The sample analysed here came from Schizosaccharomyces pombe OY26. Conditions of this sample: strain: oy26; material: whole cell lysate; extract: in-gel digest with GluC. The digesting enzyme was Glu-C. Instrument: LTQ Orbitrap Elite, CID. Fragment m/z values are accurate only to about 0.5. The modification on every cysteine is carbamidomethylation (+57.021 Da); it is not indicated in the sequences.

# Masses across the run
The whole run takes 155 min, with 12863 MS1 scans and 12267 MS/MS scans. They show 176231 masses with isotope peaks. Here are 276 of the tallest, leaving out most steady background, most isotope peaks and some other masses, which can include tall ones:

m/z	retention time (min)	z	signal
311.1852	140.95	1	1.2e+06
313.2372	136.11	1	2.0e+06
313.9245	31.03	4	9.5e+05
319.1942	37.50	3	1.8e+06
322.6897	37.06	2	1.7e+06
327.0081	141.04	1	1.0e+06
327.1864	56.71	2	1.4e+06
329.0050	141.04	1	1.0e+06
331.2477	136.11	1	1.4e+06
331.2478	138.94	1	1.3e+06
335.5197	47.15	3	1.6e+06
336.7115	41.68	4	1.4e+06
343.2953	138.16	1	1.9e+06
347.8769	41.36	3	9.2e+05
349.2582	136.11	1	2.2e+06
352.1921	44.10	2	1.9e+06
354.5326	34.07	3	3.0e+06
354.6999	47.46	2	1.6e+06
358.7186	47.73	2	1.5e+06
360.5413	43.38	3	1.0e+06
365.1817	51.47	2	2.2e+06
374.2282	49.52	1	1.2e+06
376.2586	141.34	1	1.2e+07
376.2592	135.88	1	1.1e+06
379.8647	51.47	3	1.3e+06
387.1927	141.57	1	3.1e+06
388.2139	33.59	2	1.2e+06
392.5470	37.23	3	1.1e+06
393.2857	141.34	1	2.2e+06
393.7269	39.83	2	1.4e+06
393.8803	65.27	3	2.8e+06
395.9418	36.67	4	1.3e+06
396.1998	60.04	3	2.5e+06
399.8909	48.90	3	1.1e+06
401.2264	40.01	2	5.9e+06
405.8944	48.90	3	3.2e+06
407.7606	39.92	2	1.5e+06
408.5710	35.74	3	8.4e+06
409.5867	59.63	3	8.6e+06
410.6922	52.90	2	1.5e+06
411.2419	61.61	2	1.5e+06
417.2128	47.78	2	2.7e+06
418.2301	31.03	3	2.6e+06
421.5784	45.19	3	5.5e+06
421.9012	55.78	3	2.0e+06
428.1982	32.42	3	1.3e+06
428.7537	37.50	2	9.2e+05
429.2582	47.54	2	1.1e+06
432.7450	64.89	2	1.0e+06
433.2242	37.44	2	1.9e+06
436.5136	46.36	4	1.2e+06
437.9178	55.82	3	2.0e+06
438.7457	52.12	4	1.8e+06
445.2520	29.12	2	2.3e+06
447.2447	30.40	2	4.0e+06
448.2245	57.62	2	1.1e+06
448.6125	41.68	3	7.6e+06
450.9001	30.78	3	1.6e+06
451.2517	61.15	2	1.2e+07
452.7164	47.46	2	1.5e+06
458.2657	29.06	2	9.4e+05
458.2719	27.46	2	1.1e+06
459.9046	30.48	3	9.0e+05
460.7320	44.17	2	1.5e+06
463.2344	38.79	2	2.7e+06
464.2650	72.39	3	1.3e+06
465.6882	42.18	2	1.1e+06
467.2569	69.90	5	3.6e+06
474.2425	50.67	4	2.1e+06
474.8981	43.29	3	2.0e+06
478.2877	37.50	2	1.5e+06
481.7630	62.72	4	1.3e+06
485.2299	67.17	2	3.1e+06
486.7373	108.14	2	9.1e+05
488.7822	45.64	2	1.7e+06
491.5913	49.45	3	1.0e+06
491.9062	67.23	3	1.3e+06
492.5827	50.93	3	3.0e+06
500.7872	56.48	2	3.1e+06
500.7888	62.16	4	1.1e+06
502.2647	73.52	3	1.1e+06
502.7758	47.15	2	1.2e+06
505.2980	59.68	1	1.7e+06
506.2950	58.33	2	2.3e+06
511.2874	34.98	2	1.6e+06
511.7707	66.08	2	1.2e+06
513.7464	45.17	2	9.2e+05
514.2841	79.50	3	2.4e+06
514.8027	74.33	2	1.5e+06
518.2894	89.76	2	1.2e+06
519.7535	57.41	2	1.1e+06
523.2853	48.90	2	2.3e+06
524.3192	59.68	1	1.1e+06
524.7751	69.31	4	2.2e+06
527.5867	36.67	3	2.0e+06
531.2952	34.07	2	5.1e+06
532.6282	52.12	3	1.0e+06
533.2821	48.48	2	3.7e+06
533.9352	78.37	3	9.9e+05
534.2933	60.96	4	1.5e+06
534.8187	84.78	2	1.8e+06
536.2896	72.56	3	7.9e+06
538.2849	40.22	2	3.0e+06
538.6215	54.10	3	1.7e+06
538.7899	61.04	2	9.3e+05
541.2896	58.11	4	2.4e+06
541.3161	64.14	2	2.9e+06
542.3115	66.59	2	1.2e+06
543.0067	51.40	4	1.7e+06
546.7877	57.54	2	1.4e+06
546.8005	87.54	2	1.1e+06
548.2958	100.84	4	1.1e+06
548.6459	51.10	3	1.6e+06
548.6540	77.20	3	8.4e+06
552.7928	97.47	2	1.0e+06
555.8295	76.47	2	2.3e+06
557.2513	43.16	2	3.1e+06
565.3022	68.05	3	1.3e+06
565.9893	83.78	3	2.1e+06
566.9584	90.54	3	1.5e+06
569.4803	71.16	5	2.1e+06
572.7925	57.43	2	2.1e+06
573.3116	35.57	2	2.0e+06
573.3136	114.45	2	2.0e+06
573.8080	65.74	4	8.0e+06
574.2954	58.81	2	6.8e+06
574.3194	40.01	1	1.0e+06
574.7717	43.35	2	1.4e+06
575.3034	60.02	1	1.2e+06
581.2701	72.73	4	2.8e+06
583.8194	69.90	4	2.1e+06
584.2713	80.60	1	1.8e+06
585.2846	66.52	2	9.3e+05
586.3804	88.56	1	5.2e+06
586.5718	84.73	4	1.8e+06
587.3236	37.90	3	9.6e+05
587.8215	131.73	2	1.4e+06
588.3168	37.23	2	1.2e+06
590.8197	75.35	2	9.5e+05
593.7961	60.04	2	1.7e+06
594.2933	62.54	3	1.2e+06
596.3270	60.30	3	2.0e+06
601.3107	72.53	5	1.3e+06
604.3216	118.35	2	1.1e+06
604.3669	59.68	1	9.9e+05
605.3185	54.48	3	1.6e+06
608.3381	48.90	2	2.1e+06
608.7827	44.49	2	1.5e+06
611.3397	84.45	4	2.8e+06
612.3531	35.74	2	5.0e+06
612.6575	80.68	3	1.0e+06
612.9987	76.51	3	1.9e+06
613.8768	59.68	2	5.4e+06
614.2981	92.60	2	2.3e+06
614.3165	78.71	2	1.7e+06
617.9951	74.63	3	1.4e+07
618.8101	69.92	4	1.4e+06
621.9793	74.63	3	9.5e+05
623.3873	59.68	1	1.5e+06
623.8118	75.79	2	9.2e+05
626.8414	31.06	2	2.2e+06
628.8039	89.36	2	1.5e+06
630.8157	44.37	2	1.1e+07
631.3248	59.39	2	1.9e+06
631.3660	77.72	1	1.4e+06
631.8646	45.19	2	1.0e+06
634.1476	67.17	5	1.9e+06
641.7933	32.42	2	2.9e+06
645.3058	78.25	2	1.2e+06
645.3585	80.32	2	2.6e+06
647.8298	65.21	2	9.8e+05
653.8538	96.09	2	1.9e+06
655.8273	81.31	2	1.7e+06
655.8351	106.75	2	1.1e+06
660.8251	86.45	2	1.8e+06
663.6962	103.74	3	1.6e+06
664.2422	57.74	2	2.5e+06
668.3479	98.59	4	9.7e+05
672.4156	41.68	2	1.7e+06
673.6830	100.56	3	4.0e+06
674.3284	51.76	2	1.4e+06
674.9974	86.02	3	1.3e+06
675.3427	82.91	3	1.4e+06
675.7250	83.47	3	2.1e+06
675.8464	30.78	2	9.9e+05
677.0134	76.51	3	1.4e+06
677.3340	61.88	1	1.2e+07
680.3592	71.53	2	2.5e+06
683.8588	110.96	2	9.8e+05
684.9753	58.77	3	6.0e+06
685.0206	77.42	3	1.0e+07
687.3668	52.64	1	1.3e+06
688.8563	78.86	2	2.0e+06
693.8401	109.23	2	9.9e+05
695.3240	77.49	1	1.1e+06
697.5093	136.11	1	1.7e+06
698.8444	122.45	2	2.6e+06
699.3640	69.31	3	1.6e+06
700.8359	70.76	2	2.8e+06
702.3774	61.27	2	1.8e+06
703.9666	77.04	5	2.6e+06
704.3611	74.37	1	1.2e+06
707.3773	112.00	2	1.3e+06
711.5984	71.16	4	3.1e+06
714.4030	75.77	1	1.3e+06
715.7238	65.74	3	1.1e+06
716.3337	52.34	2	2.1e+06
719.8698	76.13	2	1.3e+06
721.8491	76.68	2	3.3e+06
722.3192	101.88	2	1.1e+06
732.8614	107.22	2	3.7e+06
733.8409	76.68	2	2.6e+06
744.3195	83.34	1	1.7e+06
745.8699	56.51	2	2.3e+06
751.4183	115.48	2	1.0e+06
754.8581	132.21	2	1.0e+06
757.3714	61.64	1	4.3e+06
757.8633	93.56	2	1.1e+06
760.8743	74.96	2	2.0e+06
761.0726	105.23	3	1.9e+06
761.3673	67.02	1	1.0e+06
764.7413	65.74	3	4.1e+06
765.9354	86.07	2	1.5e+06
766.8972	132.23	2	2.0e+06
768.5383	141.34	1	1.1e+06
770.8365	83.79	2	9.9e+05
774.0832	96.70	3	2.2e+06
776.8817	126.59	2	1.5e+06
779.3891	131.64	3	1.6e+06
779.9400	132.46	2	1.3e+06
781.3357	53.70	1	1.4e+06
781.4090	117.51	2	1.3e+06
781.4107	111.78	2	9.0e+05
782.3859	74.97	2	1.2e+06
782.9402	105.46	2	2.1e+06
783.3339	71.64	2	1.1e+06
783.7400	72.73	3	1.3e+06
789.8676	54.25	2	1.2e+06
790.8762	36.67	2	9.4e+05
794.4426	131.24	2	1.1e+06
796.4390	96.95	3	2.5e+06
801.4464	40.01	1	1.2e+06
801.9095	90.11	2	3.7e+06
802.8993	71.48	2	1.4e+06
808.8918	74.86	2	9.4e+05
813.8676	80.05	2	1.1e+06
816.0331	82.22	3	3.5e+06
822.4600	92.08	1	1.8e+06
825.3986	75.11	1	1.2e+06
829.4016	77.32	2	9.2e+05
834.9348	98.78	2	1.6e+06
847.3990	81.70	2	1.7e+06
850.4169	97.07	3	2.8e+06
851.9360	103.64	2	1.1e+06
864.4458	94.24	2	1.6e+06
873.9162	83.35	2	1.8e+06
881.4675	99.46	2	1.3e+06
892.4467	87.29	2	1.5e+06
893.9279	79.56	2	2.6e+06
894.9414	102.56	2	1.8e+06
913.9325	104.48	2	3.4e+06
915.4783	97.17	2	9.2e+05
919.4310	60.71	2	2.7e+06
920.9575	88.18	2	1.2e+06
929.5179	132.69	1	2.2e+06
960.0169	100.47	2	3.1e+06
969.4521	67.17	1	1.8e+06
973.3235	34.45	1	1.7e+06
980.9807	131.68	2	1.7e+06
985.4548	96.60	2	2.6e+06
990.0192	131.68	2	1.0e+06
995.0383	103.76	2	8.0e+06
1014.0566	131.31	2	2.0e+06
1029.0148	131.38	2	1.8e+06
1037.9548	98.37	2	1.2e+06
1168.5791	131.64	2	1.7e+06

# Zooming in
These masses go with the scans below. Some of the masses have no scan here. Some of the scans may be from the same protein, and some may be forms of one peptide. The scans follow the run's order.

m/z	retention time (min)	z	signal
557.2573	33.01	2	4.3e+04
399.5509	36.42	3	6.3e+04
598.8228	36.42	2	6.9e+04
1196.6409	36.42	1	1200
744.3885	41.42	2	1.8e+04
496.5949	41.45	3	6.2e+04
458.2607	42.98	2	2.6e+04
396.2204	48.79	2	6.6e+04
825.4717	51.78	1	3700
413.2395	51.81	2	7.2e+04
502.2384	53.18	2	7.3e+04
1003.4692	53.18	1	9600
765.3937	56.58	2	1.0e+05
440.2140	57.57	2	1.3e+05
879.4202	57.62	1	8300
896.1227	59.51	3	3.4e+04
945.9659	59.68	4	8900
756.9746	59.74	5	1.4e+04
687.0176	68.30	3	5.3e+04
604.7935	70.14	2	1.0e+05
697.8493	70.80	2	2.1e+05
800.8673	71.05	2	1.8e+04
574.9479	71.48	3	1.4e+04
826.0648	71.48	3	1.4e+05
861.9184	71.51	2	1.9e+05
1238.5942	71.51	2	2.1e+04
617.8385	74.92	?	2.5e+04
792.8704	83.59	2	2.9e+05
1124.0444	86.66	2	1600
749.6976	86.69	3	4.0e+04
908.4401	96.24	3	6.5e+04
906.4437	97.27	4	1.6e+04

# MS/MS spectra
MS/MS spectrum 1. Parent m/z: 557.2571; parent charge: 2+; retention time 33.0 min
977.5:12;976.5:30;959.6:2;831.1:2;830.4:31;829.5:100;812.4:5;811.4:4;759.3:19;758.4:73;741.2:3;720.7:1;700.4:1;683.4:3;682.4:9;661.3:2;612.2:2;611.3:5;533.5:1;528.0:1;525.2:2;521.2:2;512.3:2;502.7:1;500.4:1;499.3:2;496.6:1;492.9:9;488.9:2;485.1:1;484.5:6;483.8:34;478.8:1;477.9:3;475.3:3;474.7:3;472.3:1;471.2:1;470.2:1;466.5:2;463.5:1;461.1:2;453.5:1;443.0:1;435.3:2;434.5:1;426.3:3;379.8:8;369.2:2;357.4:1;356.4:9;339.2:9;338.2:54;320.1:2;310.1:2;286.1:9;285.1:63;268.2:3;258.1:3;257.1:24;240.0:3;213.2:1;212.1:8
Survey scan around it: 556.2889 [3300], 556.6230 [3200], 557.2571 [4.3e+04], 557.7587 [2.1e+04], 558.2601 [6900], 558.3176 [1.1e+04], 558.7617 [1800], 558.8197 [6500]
Potential peptides: {"HFAPQRNDE": "confident"}
From: Meiotically up-regulated protein C8C9.04 (SPAC8C9.04, O14273)
Peak identities: 829.5 y7+, 758.4 y6+, 285.1 b2+, 338.2 b3-H2O+, 483.8 b8++, 830.4 y7+ isotope, 976.5 y8+, 257.1 a2+, 759.3 y6+ isotope, 977.5 y8+ isotope, 356.4 b3+, 379.8 y6++, 812.4 y7-NH3+, 811.4 y7-H2O+, 426.3 b7++, 369.2 b6++, 435.3 b4-H2O+, 357.4 b3+ isotope

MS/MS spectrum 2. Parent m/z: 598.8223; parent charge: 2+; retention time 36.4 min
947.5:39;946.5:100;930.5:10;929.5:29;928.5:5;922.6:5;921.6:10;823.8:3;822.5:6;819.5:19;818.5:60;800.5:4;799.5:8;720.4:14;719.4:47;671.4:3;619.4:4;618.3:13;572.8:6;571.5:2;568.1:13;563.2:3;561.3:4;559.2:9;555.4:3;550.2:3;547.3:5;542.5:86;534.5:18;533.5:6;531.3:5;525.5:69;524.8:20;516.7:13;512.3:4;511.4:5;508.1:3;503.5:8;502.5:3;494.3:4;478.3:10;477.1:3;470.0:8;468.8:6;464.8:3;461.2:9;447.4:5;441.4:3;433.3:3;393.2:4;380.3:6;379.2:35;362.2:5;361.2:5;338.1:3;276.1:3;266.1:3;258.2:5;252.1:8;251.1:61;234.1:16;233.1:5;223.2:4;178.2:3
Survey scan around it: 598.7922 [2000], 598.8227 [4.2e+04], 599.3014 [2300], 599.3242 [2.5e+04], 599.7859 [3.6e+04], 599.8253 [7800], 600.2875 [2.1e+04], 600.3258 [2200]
Potential peptides: {"IHQVTSRVQE": "confident"}
From: Meiotically up-regulated protein C8C9.04 (SPAC8C9.04, O14273)
Peak identities: 946.5 y8+, 542.5 y9++, 525.5 b9++, 251.1 b2+, 818.5 y7+, 719.4 y6+, 947.5 y8+ isotope, 379.2 b3+, 929.5 y8-NH3+, 819.5 y7+ isotope, 720.4 y6+ isotope, 618.3 y5+, 930.5 y8-NH3+ isotope, 921.6 b8+, 478.3 b4+, 461.2 b4-NH3+, 822.5 b7+, 380.3 b3+ isotope, 233.1 b2-H2O+, 531.3 y4+, 362.2 b3-NH3+, 928.5 y8-H2O+, 922.6 b8+ isotope, 361.2 b3-H2O+, 258.2 y2-H2O+, 561.3 b5-H2O+, 619.4 y5+ isotope, 223.2 a2+, 276.1 y2+

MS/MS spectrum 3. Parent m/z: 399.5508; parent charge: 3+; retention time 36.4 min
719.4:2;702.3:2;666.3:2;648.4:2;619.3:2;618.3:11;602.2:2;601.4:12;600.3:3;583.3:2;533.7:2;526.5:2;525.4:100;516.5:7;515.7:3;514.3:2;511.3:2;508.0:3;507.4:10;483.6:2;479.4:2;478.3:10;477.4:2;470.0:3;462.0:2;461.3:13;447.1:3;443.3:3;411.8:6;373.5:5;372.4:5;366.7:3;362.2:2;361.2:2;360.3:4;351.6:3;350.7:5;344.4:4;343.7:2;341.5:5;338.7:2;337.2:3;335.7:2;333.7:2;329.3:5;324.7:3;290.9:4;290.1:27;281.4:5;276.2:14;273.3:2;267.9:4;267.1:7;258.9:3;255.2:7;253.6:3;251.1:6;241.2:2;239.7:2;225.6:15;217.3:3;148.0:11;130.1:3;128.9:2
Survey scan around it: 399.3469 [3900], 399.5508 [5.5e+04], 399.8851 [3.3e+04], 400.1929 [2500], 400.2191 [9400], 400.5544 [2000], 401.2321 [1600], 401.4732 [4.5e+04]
Same neutral mass as scan 2, at another charge and at about the same time. The peaks in common include that scan's b2+, b4+, b9++, y2+, y5+ and y6+.
Potential peptides: {"IHQVTSRVQE": "confident"}
From: Meiotically up-regulated protein C8C9.04 (SPAC8C9.04, O14273)
Peak identities: 525.4 b9++, 290.1 b5++, 276.2 y2+, 461.3 b8++ or b4-NH3+, 601.4 y5-NH3+, 148.0 y1+, 618.3 y5+, 478.3 b4+, 251.1 b2+, 411.8 b7++, 360.3 y6++, 130.1 y1-H2O+, 666.3 b6+, 619.3 y5+ isotope, 602.2 y5-NH3+ isotope, 479.4 b4+ isotope, 719.4 y6+

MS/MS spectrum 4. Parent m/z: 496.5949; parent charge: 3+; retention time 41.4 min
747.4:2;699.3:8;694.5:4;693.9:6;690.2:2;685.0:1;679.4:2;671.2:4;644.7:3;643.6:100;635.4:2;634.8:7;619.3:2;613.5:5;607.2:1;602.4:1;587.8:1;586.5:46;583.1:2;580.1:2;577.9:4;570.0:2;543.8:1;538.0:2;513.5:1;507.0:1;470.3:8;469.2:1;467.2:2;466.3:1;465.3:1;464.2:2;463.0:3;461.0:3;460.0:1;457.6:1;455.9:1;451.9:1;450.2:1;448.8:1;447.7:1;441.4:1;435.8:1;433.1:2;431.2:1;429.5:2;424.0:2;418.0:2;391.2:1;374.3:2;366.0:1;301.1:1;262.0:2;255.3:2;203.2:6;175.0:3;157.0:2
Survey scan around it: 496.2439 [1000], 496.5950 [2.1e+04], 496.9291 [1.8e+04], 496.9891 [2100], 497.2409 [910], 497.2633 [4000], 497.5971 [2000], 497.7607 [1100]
Potential peptides: {"TTNPDIVKQTKNE": "confident"}
From: Meiotically up-regulated protein C8C9.04 (SPAC8C9.04, O14273)
Peak identities: 643.6 y11++, 586.5 y10++, 203.2 b2+, 693.9 y12++, 671.2 b12++, 463.0 y12+++, 175.0 a2+, 538.0 y9++, 424.0 y7++, 619.3 y5+

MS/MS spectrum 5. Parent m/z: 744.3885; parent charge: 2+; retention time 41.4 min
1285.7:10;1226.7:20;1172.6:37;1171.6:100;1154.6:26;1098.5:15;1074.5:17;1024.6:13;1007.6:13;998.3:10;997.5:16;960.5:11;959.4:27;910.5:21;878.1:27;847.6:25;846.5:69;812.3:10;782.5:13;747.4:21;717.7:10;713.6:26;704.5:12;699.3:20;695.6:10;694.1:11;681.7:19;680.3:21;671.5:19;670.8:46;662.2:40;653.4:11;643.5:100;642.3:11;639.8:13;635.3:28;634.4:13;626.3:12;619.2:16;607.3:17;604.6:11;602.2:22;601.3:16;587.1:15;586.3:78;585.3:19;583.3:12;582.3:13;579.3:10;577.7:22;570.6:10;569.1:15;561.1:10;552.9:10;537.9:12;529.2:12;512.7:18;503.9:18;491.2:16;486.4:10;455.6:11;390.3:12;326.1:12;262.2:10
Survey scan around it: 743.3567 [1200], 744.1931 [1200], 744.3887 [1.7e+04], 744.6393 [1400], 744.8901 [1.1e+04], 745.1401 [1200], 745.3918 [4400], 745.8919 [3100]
Same neutral mass as scan 4, at another charge and at about the same time. The peaks in common include that scan's b12++, y5+, y9++, y10++ and y11++.
Potential peptides: {"TTNPDIVKQTKNE": "confident"}
From: Meiotically up-regulated protein C8C9.04 (SPAC8C9.04, O14273)
Peak identities: 1171.6 y10+, 643.5 y11++, 586.3 y10++, 846.5 y7+, 670.8 b12++, 1172.6 y10+ isotope, 959.4 y8+, 1154.6 y10-NH3+, 847.6 y7+ isotope, 602.2 y5-NH3+, 747.4 y6+, 1226.7 b11+, 1074.5 y9+, 619.2 y5+, 601.3 y5-H2O+, 997.5 b9+, 491.2 y4+, 1098.5 b10+, 390.3 y3+, 537.9 y9++, 529.2 b5+, 642.3 b6+, 960.5 y8+ isotope, 998.3 b9+ isotope, 262.2 y2+, 1285.7 y11+

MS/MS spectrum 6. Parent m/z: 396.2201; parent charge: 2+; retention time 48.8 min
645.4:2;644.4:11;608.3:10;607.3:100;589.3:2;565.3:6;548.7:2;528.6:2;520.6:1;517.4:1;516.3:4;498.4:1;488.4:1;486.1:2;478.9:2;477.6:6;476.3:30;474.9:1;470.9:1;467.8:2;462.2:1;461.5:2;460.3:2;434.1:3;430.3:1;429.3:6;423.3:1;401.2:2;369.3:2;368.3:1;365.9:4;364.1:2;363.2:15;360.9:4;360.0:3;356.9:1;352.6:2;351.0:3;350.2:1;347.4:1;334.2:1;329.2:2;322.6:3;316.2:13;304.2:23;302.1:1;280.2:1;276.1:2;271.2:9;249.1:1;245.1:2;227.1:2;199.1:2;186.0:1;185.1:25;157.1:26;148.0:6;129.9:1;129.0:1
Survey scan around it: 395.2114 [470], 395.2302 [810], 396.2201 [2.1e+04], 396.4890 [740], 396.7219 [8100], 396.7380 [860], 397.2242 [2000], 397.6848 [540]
Potential peptides: {"AIMISKE": "confident"}
From: Meiotically up-regulated protein C8C9.04 (SPAC8C9.04, O14273)
Peak identities: 607.3 y5+, 476.3 y4+, 157.1 a2+, 185.1 b2+, 304.2 y5++, 363.2 y3+, 316.2 b3+, 644.4 b6+, 608.3 y5+ isotope, 429.3 b4+, 148.0 y1+, 516.3 b5+, 360.9 y6++, 276.1 y2+, 645.4 b6+ isotope, 364.1 y3+ isotope, 517.4 b5+ isotope, 430.3 b4+ isotope

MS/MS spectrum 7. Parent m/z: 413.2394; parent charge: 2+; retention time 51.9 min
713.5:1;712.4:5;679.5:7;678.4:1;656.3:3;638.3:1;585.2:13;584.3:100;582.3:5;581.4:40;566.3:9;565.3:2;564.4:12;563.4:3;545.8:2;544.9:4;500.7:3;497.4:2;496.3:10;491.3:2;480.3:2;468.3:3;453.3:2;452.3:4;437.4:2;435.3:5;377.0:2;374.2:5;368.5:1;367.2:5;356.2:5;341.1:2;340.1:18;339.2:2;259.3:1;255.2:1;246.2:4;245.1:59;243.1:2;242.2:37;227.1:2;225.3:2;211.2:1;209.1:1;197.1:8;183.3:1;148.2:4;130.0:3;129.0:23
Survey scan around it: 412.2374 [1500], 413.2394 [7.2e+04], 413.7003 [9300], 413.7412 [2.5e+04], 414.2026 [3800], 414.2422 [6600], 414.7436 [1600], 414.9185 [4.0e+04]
Potential peptides: {"LKPIEPE": "confident"}
From: Meiotically up-regulated protein C8C9.04 (SPAC8C9.04, O14273)
Peak identities: 584.3 y5+, 245.1 y2+, 581.4 b5+, 242.2 b2+, 340.1 b6++, 585.2 y5+ isotope, 564.4 b5-NH3+, 566.3 y5-H2O+, 374.2 y3+, 582.3 b5+ isotope, 356.2 y3-H2O+, 712.4 y6+, 435.3 b4-NH3+, 148.2 y1+, 452.3 b4+, 563.4 b5-H2O+, 339.2 b3+, 565.3 b5-NH3+ isotope, 678.4 b6+, 713.5 y6+ isotope

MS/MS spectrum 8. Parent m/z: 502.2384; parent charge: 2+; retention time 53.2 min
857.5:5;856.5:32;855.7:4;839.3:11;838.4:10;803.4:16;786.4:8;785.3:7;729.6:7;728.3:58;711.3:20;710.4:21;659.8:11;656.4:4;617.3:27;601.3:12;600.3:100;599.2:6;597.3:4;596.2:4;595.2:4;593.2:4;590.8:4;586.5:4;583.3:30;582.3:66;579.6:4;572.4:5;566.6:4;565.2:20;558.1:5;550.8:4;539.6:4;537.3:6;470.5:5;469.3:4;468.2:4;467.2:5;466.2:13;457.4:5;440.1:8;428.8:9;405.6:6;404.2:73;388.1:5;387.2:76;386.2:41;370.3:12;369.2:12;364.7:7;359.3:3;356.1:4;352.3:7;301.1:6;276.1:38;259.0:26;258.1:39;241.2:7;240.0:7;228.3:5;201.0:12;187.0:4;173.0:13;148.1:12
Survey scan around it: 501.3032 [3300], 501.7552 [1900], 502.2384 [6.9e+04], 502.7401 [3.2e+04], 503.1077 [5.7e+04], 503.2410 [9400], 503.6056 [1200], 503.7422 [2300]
Potential peptides: {"SIGENVQQE": "confident"}
From: Meiotically up-regulated protein C8C9.04 (SPAC8C9.04, O14273)
Peak identities: 600.3 b6+, 387.2 b4+, 404.2 y3+, 582.3 b6-H2O+, 728.3 b7+, 386.2 y3-H2O+, 258.1 b3+, 276.1 y2+, 856.5 b8+, 617.3 y5+, 710.4 b7-H2O+, 803.4 y7+, 173.0 a2+, 369.2 b4-H2O+, 201.0 b2+, 601.3 b6+ isotope, 148.1 y1+, 839.3 b8-NH3+, 838.4 b8-H2O+, 786.4 y7-NH3+, 785.3 y7-H2O+, 599.2 y5-H2O+, 388.1 b4+ isotope, 857.5 b8+ isotope

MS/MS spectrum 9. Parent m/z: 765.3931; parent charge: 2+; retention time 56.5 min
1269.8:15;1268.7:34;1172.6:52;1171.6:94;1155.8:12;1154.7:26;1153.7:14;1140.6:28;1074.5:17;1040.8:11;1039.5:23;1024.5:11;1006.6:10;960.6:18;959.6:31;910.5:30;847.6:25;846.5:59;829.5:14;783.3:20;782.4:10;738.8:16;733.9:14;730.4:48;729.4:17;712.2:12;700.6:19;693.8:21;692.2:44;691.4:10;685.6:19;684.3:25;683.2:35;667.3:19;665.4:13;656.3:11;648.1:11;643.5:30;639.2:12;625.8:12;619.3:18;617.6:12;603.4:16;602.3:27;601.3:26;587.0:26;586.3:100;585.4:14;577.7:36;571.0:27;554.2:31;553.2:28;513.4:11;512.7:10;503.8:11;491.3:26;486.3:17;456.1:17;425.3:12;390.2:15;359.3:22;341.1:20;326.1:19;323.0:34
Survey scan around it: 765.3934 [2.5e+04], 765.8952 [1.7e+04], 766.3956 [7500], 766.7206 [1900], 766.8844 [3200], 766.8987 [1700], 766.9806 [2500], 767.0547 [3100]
Compared with scan 4, this peptide measures about 42.01 Da heavier. Shared peaks include that scan's y5+, y10++ and y11++.
Potential peptides: {"(ac)-TTNPDIVKQTKNE": "confident"}
From: Meiotically up-regulated protein C8C9.04 (SPAC8C9.04, O14273)
Peak identities: 586.3 y10++, 1171.6 y10+, 846.5 y7+, 1172.6 y10+ isotope, 1268.7 b11+, 959.6 y8+, 554.2 b5-NH3+, 643.5 y11++, 553.2 b5-H2O+, 1140.6 b10+, 601.3 y5-H2O+, 491.3 y4+, 847.6 y7+ isotope, 1039.5 b9+, 359.3 b3+, 783.3 b7+, 341.1 b3-H2O+, 667.3 b6-NH3+, 619.3 y5+, 960.6 y8+ isotope, 456.1 b4+, 1074.5 y9+, 1269.8 b11+ isotope, 390.2 y3+, 656.3 a6+

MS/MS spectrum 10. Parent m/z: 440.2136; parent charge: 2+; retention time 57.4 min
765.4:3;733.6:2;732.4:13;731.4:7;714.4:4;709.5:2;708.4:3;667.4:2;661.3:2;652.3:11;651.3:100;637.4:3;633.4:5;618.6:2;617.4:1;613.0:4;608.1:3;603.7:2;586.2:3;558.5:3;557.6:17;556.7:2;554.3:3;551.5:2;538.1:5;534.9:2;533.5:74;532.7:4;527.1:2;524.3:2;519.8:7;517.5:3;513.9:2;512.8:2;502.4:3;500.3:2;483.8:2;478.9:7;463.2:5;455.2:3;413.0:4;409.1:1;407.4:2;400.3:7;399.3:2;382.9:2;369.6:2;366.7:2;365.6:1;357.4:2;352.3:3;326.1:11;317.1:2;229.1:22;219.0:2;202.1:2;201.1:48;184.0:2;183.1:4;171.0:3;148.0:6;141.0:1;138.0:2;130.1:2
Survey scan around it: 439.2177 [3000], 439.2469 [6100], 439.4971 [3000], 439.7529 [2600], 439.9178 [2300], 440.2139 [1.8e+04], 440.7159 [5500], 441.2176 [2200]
Potential peptides: {"DLPHPTAE": "confident"}
From: Meiotically up-regulated protein C8C9.04 (SPAC8C9.04, O14273)
Peak identities: 651.3 y6+, 201.1 a2+, 229.1 b2+, 732.4 b7+, 652.3 y6+ isotope, 326.1 b3+, 148.0 y1+, 463.2 b4+, 714.4 b7-H2O+, 554.3 y5+, 661.3 b6+, 733.6 b7+ isotope

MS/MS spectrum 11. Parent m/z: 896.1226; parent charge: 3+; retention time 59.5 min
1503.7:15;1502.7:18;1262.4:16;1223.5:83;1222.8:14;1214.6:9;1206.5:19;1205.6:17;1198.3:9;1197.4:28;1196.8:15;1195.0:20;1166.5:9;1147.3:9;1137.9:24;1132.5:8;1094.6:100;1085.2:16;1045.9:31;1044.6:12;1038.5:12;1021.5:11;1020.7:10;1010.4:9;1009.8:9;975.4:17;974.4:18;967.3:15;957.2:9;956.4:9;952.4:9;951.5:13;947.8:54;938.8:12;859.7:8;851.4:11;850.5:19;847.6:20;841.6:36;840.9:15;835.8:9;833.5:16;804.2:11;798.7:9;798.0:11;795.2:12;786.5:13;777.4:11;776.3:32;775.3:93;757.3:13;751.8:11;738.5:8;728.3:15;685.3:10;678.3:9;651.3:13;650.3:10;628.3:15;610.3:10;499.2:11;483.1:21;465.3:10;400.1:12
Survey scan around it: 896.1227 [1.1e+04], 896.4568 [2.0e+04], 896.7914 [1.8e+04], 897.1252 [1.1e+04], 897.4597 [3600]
Potential peptides: {"QLGNSPASITSKPATTSAAQPSSKVEE": "probable"}
From: Meiotically up-regulated protein C8C9.04 (SPAC8C9.04, O14273)
Peak identities: 775.3 y7+, 1223.5 y25++, 947.8 b20-H2O++ or b20-NH3++, 776.3 y7+ isotope, 1045.9 y21++, 1137.9 y23++, 483.1 b5-NH3+, 1195.0 y24++, 850.5 b9-H2O+ or y17-H2O++, 1502.7 y15+, 974.4 y9+, 1205.6 b25++, 1196.8 b25-H2O++, 1503.7 y15+ isotope, 951.5 b10-H2O+, 757.3 y7-H2O+, 651.3 b7-NH3+, 1038.5 b11-H2O+, 804.2 b25+++, 751.8 y15++, 650.3 b7-H2O+, 956.4 b20++ or y9-H2O+, 1010.4 y20++, 678.3 y6+, 952.4 b10-H2O+ isotope, 1166.5 b12-H2O+, 859.7 y17++, 1132.5 y11+

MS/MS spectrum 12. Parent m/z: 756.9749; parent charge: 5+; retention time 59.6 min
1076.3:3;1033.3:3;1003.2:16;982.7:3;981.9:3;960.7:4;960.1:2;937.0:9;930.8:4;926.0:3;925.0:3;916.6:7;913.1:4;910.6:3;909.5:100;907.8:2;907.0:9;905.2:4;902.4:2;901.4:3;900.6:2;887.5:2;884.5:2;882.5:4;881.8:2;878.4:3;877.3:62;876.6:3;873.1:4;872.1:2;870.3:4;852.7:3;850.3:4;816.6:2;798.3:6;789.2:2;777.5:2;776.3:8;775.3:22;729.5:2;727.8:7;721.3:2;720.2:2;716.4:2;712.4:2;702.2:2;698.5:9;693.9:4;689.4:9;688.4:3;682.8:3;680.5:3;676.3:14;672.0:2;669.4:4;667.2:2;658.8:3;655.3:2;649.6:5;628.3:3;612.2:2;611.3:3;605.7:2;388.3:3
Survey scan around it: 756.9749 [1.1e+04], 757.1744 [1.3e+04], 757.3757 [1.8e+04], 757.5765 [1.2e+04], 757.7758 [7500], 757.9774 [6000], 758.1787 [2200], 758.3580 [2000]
Potential peptides: {"HFAPQRNDEQLGNSPASITSKPATTSAAQPSSKVEE": "probable"}
From: Meiotically up-regulated protein C8C9.04 (SPAC8C9.04, O14273)
Peak identities: 909.5 y18++, 775.3 y7+, 1003.2 b29+++, 907.0 b26-H2O+++, 776.3 y7+ isotope

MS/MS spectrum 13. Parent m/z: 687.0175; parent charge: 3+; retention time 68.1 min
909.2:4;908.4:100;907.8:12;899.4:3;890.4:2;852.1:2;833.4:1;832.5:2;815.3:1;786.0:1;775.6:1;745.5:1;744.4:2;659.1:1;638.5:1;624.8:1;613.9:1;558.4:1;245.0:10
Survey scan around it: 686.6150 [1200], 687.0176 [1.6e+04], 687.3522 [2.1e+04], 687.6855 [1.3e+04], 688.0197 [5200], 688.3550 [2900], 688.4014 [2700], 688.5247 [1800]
Potential peptides: {"NMAKATSQPITTAEKEIPE": "possible"}
From: Meiotically up-regulated protein C8C9.04 (SPAC8C9.04, O14273), if the peptide is right
Peak identities: 908.4 b17++, 245.0 y2+, 744.4 y6+, 745.5 y6+ isotope

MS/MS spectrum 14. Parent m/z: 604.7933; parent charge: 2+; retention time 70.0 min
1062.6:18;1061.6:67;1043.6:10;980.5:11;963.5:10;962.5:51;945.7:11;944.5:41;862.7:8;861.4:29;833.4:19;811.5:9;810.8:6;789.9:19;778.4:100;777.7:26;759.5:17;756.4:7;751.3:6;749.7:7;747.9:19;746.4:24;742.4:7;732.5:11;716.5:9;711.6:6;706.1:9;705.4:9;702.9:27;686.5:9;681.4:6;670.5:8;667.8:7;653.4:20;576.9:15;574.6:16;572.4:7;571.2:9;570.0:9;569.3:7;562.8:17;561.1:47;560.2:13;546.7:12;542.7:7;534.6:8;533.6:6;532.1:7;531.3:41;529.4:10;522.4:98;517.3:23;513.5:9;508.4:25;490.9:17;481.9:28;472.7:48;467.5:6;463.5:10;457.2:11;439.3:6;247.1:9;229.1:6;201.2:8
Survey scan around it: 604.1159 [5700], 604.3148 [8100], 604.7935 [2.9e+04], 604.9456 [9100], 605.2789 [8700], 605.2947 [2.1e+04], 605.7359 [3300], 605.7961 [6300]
Relative to scan 10, the neutral mass is about 329.16 Da heavier. Recurring here: scan 10's b4+ and b7+. Shifted by that mass: that scan's y6+ to 980.5 (y9+ here).
Potential peptides: {"DLPHPTAETVE": "confident"}
From: Meiotically up-regulated protein C8C9.04 (SPAC8C9.04, O14273)
Peak identities: 1061.6 b10+, 962.5 b9+, 944.5 b9-H2O+, 531.3 b10++, 861.4 b8+, 481.9 b9++ or y9-H2O++, 746.4 y7+, 1062.6 b10+ isotope, 490.9 y9++, 560.2 b5+, 945.7 b9-H2O+ isotope, 980.5 y9+, 732.5 b7+, 463.5 b4+, 963.5 b9+ isotope, 1043.6 b10-H2O+, 247.1 y2+, 201.2 a2+

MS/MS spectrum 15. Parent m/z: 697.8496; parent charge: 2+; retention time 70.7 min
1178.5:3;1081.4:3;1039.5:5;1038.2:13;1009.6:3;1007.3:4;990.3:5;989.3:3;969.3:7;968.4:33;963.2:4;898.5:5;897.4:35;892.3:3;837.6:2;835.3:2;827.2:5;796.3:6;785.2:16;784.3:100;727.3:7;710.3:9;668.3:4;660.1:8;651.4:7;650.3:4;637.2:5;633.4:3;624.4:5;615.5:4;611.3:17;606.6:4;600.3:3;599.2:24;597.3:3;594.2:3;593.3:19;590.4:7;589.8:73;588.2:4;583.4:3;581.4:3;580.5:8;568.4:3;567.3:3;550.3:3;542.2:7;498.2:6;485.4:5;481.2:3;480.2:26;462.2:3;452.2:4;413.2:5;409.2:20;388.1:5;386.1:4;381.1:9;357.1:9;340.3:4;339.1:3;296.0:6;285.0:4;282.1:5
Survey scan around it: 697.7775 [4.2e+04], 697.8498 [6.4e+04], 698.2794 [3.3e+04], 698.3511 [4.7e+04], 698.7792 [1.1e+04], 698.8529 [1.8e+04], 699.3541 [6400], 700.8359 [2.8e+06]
Potential peptides: {"ESPIALGQGGVTHE": "confident"}
From: Meiotically up-regulated protein C8C9.04 (SPAC8C9.04, O14273)
Peak identities: 784.3 y8+, 589.8 y12++, 897.4 y9+, 968.4 y10+, 480.2 b5-H2O+, 599.2 y6+, 409.2 b4-H2O+, 593.3 b6-H2O+, 611.3 b6+, 785.2 y8+ isotope, 710.3 y7-NH3+, 969.3 y10+ isotope, 542.2 y5+, 727.3 y7+, 498.2 b5+, 296.0 b3-H2O+, 796.3 b8+, 898.5 y9+ isotope, 668.3 b7+, 650.3 b7-H2O+, 386.1 y3+, 285.0 y2+, 1178.5 y12+, 594.2 b6-H2O+ isotope, 481.2 b5-H2O+ isotope, 600.3 y6+ isotope, 1009.6 b11+, 892.3 b10-H2O+, 583.4 a6+, 1081.4 y11+, 835.3 b9-H2O+

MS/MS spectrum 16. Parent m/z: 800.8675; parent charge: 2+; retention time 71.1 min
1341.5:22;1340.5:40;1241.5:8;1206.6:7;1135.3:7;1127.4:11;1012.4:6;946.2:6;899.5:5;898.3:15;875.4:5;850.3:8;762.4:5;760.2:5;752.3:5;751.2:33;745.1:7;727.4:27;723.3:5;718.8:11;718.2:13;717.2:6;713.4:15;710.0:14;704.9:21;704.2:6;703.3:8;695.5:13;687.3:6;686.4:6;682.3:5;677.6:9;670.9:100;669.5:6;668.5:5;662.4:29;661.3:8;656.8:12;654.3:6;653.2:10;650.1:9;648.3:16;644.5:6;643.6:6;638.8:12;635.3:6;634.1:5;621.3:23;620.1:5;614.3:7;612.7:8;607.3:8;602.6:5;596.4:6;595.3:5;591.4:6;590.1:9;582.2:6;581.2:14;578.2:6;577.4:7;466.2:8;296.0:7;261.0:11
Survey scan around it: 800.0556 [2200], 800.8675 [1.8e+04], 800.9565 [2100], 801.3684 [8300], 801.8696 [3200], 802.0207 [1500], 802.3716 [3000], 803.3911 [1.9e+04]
Potential peptides: {"SHAVADGIM(ox)NDNVLE": "confident"}
From: Meiotically up-regulated protein C8C9.04 (SPAC8C9.04, O14273)
Peak identities: 670.9 b13++, 1340.5 b13+, 751.2 b8+, 727.4 b14++, 621.3 b12++, 1341.5 b13+ isotope, 898.3 b9+, 581.2 b6+, 1127.4 b11+, 261.0 y2+, 1241.5 b12+, 466.2 b5+, 703.3 y6+, 850.3 y7+, 296.0 b3+, 1206.6 y11+, 1135.3 y10+, 1012.4 b10+, 582.2 b6+ isotope, 752.3 b8+ isotope, 723.3 a8+, 899.5 b9+ isotope, 620.1 b7-H2O+

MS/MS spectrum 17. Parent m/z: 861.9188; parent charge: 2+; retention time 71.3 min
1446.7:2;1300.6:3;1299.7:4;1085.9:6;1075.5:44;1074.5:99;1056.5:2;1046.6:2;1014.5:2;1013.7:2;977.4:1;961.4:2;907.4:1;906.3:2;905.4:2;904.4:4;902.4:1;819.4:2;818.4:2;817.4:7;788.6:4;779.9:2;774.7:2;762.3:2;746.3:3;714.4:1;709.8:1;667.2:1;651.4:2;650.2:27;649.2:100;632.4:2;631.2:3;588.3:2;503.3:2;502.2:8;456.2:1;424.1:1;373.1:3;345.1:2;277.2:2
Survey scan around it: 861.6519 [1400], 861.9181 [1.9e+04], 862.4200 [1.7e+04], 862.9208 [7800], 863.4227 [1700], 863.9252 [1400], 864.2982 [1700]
Potential peptides: {"ATTSARASASGIPGAFEE": "confident"}
From: Meiotically up-regulated protein C8C9.04 (SPAC8C9.04, O14273)
Peak identities: 649.2 y6+, 1074.5 b12+, 1075.5 b12+ isotope, 650.2 y6+ isotope, 817.4 b9+, 788.6 b17++, 1299.7 b15+, 904.4 b10+, 746.3 b8+, 631.2 y6-H2O+, 1300.6 b15+ isotope, 1056.5 b12-H2O+, 906.3 y9+, 961.4 b11+, 1446.7 b16+, 762.3 y7+, 818.4 b9+ isotope, 905.4 b10+ isotope, 588.3 b6+, 424.1 y3+, 907.4 y9+ isotope

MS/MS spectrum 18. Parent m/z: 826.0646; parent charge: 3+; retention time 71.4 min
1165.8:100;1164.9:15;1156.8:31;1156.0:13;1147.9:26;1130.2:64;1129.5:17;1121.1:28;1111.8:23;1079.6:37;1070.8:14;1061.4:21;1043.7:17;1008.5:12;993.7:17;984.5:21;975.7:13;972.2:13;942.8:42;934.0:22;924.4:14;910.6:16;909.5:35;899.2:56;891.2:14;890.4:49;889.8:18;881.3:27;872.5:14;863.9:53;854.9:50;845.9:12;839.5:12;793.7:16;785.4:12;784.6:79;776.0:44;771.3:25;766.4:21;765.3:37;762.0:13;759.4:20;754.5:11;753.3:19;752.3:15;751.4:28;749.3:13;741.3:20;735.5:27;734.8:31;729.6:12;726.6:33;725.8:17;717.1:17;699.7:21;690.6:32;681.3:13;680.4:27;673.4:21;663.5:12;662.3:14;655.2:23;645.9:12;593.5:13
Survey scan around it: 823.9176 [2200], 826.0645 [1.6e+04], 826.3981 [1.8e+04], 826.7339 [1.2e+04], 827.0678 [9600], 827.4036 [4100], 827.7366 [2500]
Potential peptides: {"INTTHDQAAATTTAAVASASTTATAE": "probable"}
From: Meiotically up-regulated protein C8C9.04 (SPAC8C9.04, O14273)
Peak identities: 784.6 b16++, 899.2 b19++, 863.9 b18++, 942.8 b20++, 1079.6 y12+, 909.5 y10+, 734.8 b15++, 751.4 y8+, 680.4 y7+, 1043.7 b22++, 1129.5 b24++, 910.6 y10+ isotope, 752.3 y8+ isotope, 662.3 y7-H2O+, 593.5 y6+, 681.3 y7+ isotope, 1008.5 y11+

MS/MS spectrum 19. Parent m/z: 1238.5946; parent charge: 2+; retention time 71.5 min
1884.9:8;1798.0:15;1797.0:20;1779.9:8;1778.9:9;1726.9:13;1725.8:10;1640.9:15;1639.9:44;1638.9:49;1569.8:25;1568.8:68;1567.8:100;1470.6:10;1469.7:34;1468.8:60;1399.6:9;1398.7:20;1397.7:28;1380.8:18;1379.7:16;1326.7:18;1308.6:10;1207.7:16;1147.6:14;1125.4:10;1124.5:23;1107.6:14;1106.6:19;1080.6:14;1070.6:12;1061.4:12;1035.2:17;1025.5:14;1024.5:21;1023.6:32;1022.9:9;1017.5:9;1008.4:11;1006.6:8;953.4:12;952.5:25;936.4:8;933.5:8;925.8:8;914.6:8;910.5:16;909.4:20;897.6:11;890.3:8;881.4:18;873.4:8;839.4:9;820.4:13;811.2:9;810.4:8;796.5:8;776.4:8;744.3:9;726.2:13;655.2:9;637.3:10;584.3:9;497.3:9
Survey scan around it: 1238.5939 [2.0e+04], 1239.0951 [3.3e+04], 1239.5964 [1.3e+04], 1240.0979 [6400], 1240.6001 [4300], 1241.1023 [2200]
Potential peptides: {"INTTHDQAAATTTAAVASASTTATAE": "confident"}
From: Meiotically up-regulated protein C8C9.04 (SPAC8C9.04, O14273)
Peak identities: 1567.8 b16+, 1568.8 b16+ isotope, 1468.8 b15+, 1638.9 b17+, 1639.9 b17+ isotope, 1469.7 b15+ isotope, 1023.6 b10+, 1397.7 b14+, 952.5 b9+, 1124.5 b11+, 1024.5 b10+ isotope, 909.4 y10+, 1398.7 b14+ isotope, 1797.0 b19+, 1106.6 b11-H2O+, 1326.7 b13+, 881.4 b8+, 1379.7 b14-H2O+, 1207.7 b12-H2O+, 1798.0 b19+ isotope, 820.4 y9-H2O+, 1726.9 b18+ isotope, 953.4 b9+ isotope, 1125.4 b11+ isotope, 1308.6 b13-H2O+, 1725.8 b18+, 1778.9 b19-H2O+, 810.4 b7+, 1006.6 b10-NH3+, 933.5 b20-H2O++

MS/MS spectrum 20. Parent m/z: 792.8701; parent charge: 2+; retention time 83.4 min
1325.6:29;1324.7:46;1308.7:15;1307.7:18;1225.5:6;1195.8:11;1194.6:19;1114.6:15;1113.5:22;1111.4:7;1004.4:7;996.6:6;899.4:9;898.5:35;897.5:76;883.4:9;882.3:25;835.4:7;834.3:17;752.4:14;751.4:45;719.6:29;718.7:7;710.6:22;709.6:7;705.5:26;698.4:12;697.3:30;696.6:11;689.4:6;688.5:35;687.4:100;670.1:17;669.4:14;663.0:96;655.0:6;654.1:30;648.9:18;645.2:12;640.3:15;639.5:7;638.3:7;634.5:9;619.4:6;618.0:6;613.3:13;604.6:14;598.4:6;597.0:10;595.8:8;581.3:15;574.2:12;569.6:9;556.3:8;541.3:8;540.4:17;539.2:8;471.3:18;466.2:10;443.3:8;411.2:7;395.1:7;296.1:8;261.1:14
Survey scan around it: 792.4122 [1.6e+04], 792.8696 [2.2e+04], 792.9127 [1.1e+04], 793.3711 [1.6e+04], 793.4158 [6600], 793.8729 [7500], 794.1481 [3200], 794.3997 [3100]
Against scan 16, the neutral mass is about 15.99 Da lighter. Shared peaks include scan 16's b3+, b5+, b6+, b8+ and y2+. Shifted by that mass, divided by the ion's charge: that scan's b9+ to 882.3, b10+ to 996.6, b11+ to 1111.4, b12+ to 1225.5, b12++ to 613.3.
Potential peptides: {"SHAVADGIMNDNVLE": "confident"}
From: Meiotically up-regulated protein C8C9.04 (SPAC8C9.04, O14273)
Peak identities: 663.0 b13++, 1324.7 b13+, 751.4 b8+, 1325.6 b13+ isotope, 882.3 b9+, 834.3 y7+, 581.3 b6+, 752.4 b8+ isotope, 261.1 y2+, 613.3 b12++, 466.2 b5+, 883.4 b9+ isotope, 556.3 b11++, 296.1 b3+, 395.1 b4+, 1004.4 y9+, 1111.4 b11+, 835.4 y7+ isotope, 638.3 b7+, 1225.5 b12+, 996.6 b10+

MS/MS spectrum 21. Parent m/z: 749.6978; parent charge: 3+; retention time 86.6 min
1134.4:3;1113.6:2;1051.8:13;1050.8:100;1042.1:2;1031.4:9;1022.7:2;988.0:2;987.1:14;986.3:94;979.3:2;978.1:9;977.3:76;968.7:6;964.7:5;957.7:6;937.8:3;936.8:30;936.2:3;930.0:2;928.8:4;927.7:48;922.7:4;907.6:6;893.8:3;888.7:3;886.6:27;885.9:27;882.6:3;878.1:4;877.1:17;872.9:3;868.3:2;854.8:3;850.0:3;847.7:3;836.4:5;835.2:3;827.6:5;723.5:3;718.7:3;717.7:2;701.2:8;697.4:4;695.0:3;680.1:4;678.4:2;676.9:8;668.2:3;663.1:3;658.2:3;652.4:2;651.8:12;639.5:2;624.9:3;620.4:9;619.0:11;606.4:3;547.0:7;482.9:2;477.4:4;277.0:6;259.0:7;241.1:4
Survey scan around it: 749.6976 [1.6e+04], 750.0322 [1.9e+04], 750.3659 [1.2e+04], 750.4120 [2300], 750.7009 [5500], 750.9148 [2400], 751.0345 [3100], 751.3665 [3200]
Potential peptides: {"DASDIPHADVIPHTTTVTVEE": "confident"}
From: Meiotically up-regulated protein C8C9.04 (SPAC8C9.04, O14273)
Peak identities: 1050.8 b20++, 986.3 b19++, 977.3 b19-H2O++, 927.7 b18-H2O++, 936.8 b18++, 885.9 b17++, 877.1 b17-H2O++, 651.8 b19-H2O+++, 620.4 y17+++, 1031.4 y19++, 701.2 b20+++, 277.0 y2+, 836.4 b16++, 1113.6 y10+

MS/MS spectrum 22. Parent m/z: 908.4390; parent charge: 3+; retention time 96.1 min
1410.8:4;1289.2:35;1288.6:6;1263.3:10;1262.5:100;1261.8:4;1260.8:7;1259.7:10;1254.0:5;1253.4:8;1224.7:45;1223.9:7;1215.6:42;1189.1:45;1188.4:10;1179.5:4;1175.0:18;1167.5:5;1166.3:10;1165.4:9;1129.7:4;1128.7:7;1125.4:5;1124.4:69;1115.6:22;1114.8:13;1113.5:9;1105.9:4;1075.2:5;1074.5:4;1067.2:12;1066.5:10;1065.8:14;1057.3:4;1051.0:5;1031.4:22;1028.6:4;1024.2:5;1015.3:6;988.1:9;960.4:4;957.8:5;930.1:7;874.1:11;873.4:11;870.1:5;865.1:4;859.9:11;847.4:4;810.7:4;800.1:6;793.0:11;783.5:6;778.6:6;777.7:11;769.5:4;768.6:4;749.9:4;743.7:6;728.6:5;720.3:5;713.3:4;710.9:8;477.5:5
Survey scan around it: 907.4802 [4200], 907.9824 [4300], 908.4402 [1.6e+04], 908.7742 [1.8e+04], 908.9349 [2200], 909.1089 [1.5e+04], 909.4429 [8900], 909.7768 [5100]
Relative to scan 21, this peptide measures about 476.22 Da heavier. Shared peaks include that scan's y10+ and y19++. Shifted by that mass, divided by the ion's charge: that scan's b16++ to 1074.5 (b20++ here), b18++ to 1175.0 (b22++ here), b20++ to 1288.6 (b24++ here), b20+++ to 859.9 (b24+++ here).
Potential peptides: {"TVFEDASDIPHADVIPHTTTVTVEE": "confident"}
From: Meiotically up-regulated protein C8C9.04 (SPAC8C9.04, O14273)
Peak identities: 1262.5 y23++, 1124.4 y21++ or b21++, 1031.4 y19++, 1175.0 b22++, 1065.8 b20-H2O++, 873.4 y16++, 793.0 y22+++, 859.9 b24+++, 1066.5 y20++, 1188.4 y22++, 1113.5 y10+, 1165.4 b22-H2O++, 930.1 y17++, 1288.6 b24++, 1024.2 b19++, 960.4 b9-H2O+, 1074.5 b20++, 847.4 b8-H2O+

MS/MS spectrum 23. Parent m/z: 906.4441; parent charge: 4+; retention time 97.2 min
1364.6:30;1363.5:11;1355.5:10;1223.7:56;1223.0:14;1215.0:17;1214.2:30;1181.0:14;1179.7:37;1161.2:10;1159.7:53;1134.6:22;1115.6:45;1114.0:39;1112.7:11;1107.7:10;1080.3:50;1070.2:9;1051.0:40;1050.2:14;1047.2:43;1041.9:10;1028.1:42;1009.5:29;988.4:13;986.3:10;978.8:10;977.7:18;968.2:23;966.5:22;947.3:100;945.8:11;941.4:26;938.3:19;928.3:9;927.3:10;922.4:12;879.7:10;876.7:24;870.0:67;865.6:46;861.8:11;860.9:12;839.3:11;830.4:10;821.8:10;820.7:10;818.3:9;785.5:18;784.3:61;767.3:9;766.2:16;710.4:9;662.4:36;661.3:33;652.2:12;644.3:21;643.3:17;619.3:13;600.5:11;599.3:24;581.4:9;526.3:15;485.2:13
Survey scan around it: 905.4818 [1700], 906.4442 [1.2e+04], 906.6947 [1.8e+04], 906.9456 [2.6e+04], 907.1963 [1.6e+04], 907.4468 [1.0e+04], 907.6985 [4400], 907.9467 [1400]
Against scan 21, this peptide measures about 1375.68 Da heavier. Recurring here: scan 21's b19++ and b20++. Moved by the same mass, divided by the ion's charge: that scan's b20+++ to 1159.7 (b34+++ here).
Potential peptides: {"DASDIPHADVIPHTTTVTVEEESPIALGQGGVTHE": "confident"}
From: Meiotically up-regulated protein C8C9.04 (SPAC8C9.04, O14273)
Peak identities: 947.3 b27+++, 784.3 y8+, 1159.7 b34+++, 1047.2 b31+++, 1028.1 b30+++, 1051.0 b20++, 1179.7 b22++, 1214.2 b23-H2O++, 876.7 y17++, 599.3 y6+ or b6+, 1134.6 b11+, 785.5 y8+ isotope, 1223.0 b23++, 485.2 y4+, 922.4 b9+, 986.3 b19++, 927.3 y18++ or b18-H2O++

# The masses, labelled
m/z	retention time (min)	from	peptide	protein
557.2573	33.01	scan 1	HFAPQRNDE	SPAC8C9.04
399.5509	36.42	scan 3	IHQVTSRVQE	SPAC8C9.04
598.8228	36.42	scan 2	IHQVTSRVQE	SPAC8C9.04
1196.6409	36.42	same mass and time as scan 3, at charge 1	IHQVTSRVQE	SPAC8C9.04
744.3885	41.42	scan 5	TTNPDIVKQTKNE	SPAC8C9.04
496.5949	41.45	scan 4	TTNPDIVKQTKNE	SPAC8C9.04
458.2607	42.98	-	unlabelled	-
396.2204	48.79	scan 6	AIMISKE	SPAC8C9.04
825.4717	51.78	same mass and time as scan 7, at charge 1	LKPIEPE	SPAC8C9.04
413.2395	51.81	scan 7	LKPIEPE	SPAC8C9.04
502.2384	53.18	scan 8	SIGENVQQE	SPAC8C9.04
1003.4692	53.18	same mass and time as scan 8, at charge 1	SIGENVQQE	SPAC8C9.04
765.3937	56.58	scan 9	(ac)-TTNPDIVKQTKNE	SPAC8C9.04
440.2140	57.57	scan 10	DLPHPTAE	SPAC8C9.04
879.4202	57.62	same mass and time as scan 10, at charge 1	DLPHPTAE	SPAC8C9.04
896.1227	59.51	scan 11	QLGNSPASITSKPATTSAAQPSSKVEE	SPAC8C9.04
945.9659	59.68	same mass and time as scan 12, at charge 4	HFAPQRNDEQLGNSPASITSKPATTSAAQPSSKVEE	SPAC8C9.04
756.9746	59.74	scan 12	HFAPQRNDEQLGNSPASITSKPATTSAAQPSSKVEE	SPAC8C9.04
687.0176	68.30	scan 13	NMAKATSQPITTAEKEIPE (uncertain)	SPAC8C9.04, if the peptide is right
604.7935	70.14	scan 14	DLPHPTAETVE	SPAC8C9.04
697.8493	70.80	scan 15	ESPIALGQGGVTHE	SPAC8C9.04
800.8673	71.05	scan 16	SHAVADGIM(ox)NDNVLE	SPAC8C9.04
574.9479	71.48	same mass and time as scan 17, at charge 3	ATTSARASASGIPGAFEE	SPAC8C9.04
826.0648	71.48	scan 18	INTTHDQAAATTTAAVASASTTATAE	SPAC8C9.04
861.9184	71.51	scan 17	ATTSARASASGIPGAFEE	SPAC8C9.04
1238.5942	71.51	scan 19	INTTHDQAAATTTAAVASASTTATAE	SPAC8C9.04
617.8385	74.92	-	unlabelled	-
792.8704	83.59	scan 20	SHAVADGIMNDNVLE	SPAC8C9.04
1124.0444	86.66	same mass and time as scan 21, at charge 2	DASDIPHADVIPHTTTVTVEE	SPAC8C9.04
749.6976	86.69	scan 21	DASDIPHADVIPHTTTVTVEE	SPAC8C9.04
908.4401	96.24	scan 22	TVFEDASDIPHADVIPHTTTVTVEE	SPAC8C9.04
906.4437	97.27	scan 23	DASDIPHADVIPHTTTVTVEEESPIALGQGGVTHE	SPAC8C9.04

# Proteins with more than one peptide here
- Scans 1, 2, 3, 4, 5, 6, 7, 8, 9, 10, 11, 12, 14, 15, 16, 17, 18, 19, 20, 21, 22 and 23: 17 peptides of Meiotically up-regulated protein C8C9.04 (SPAC8C9.04, O14273). These scans cover residues 2-24, 184-219, 239-359 and 367-377 of its 647 residues. Scan 13 may belong here too.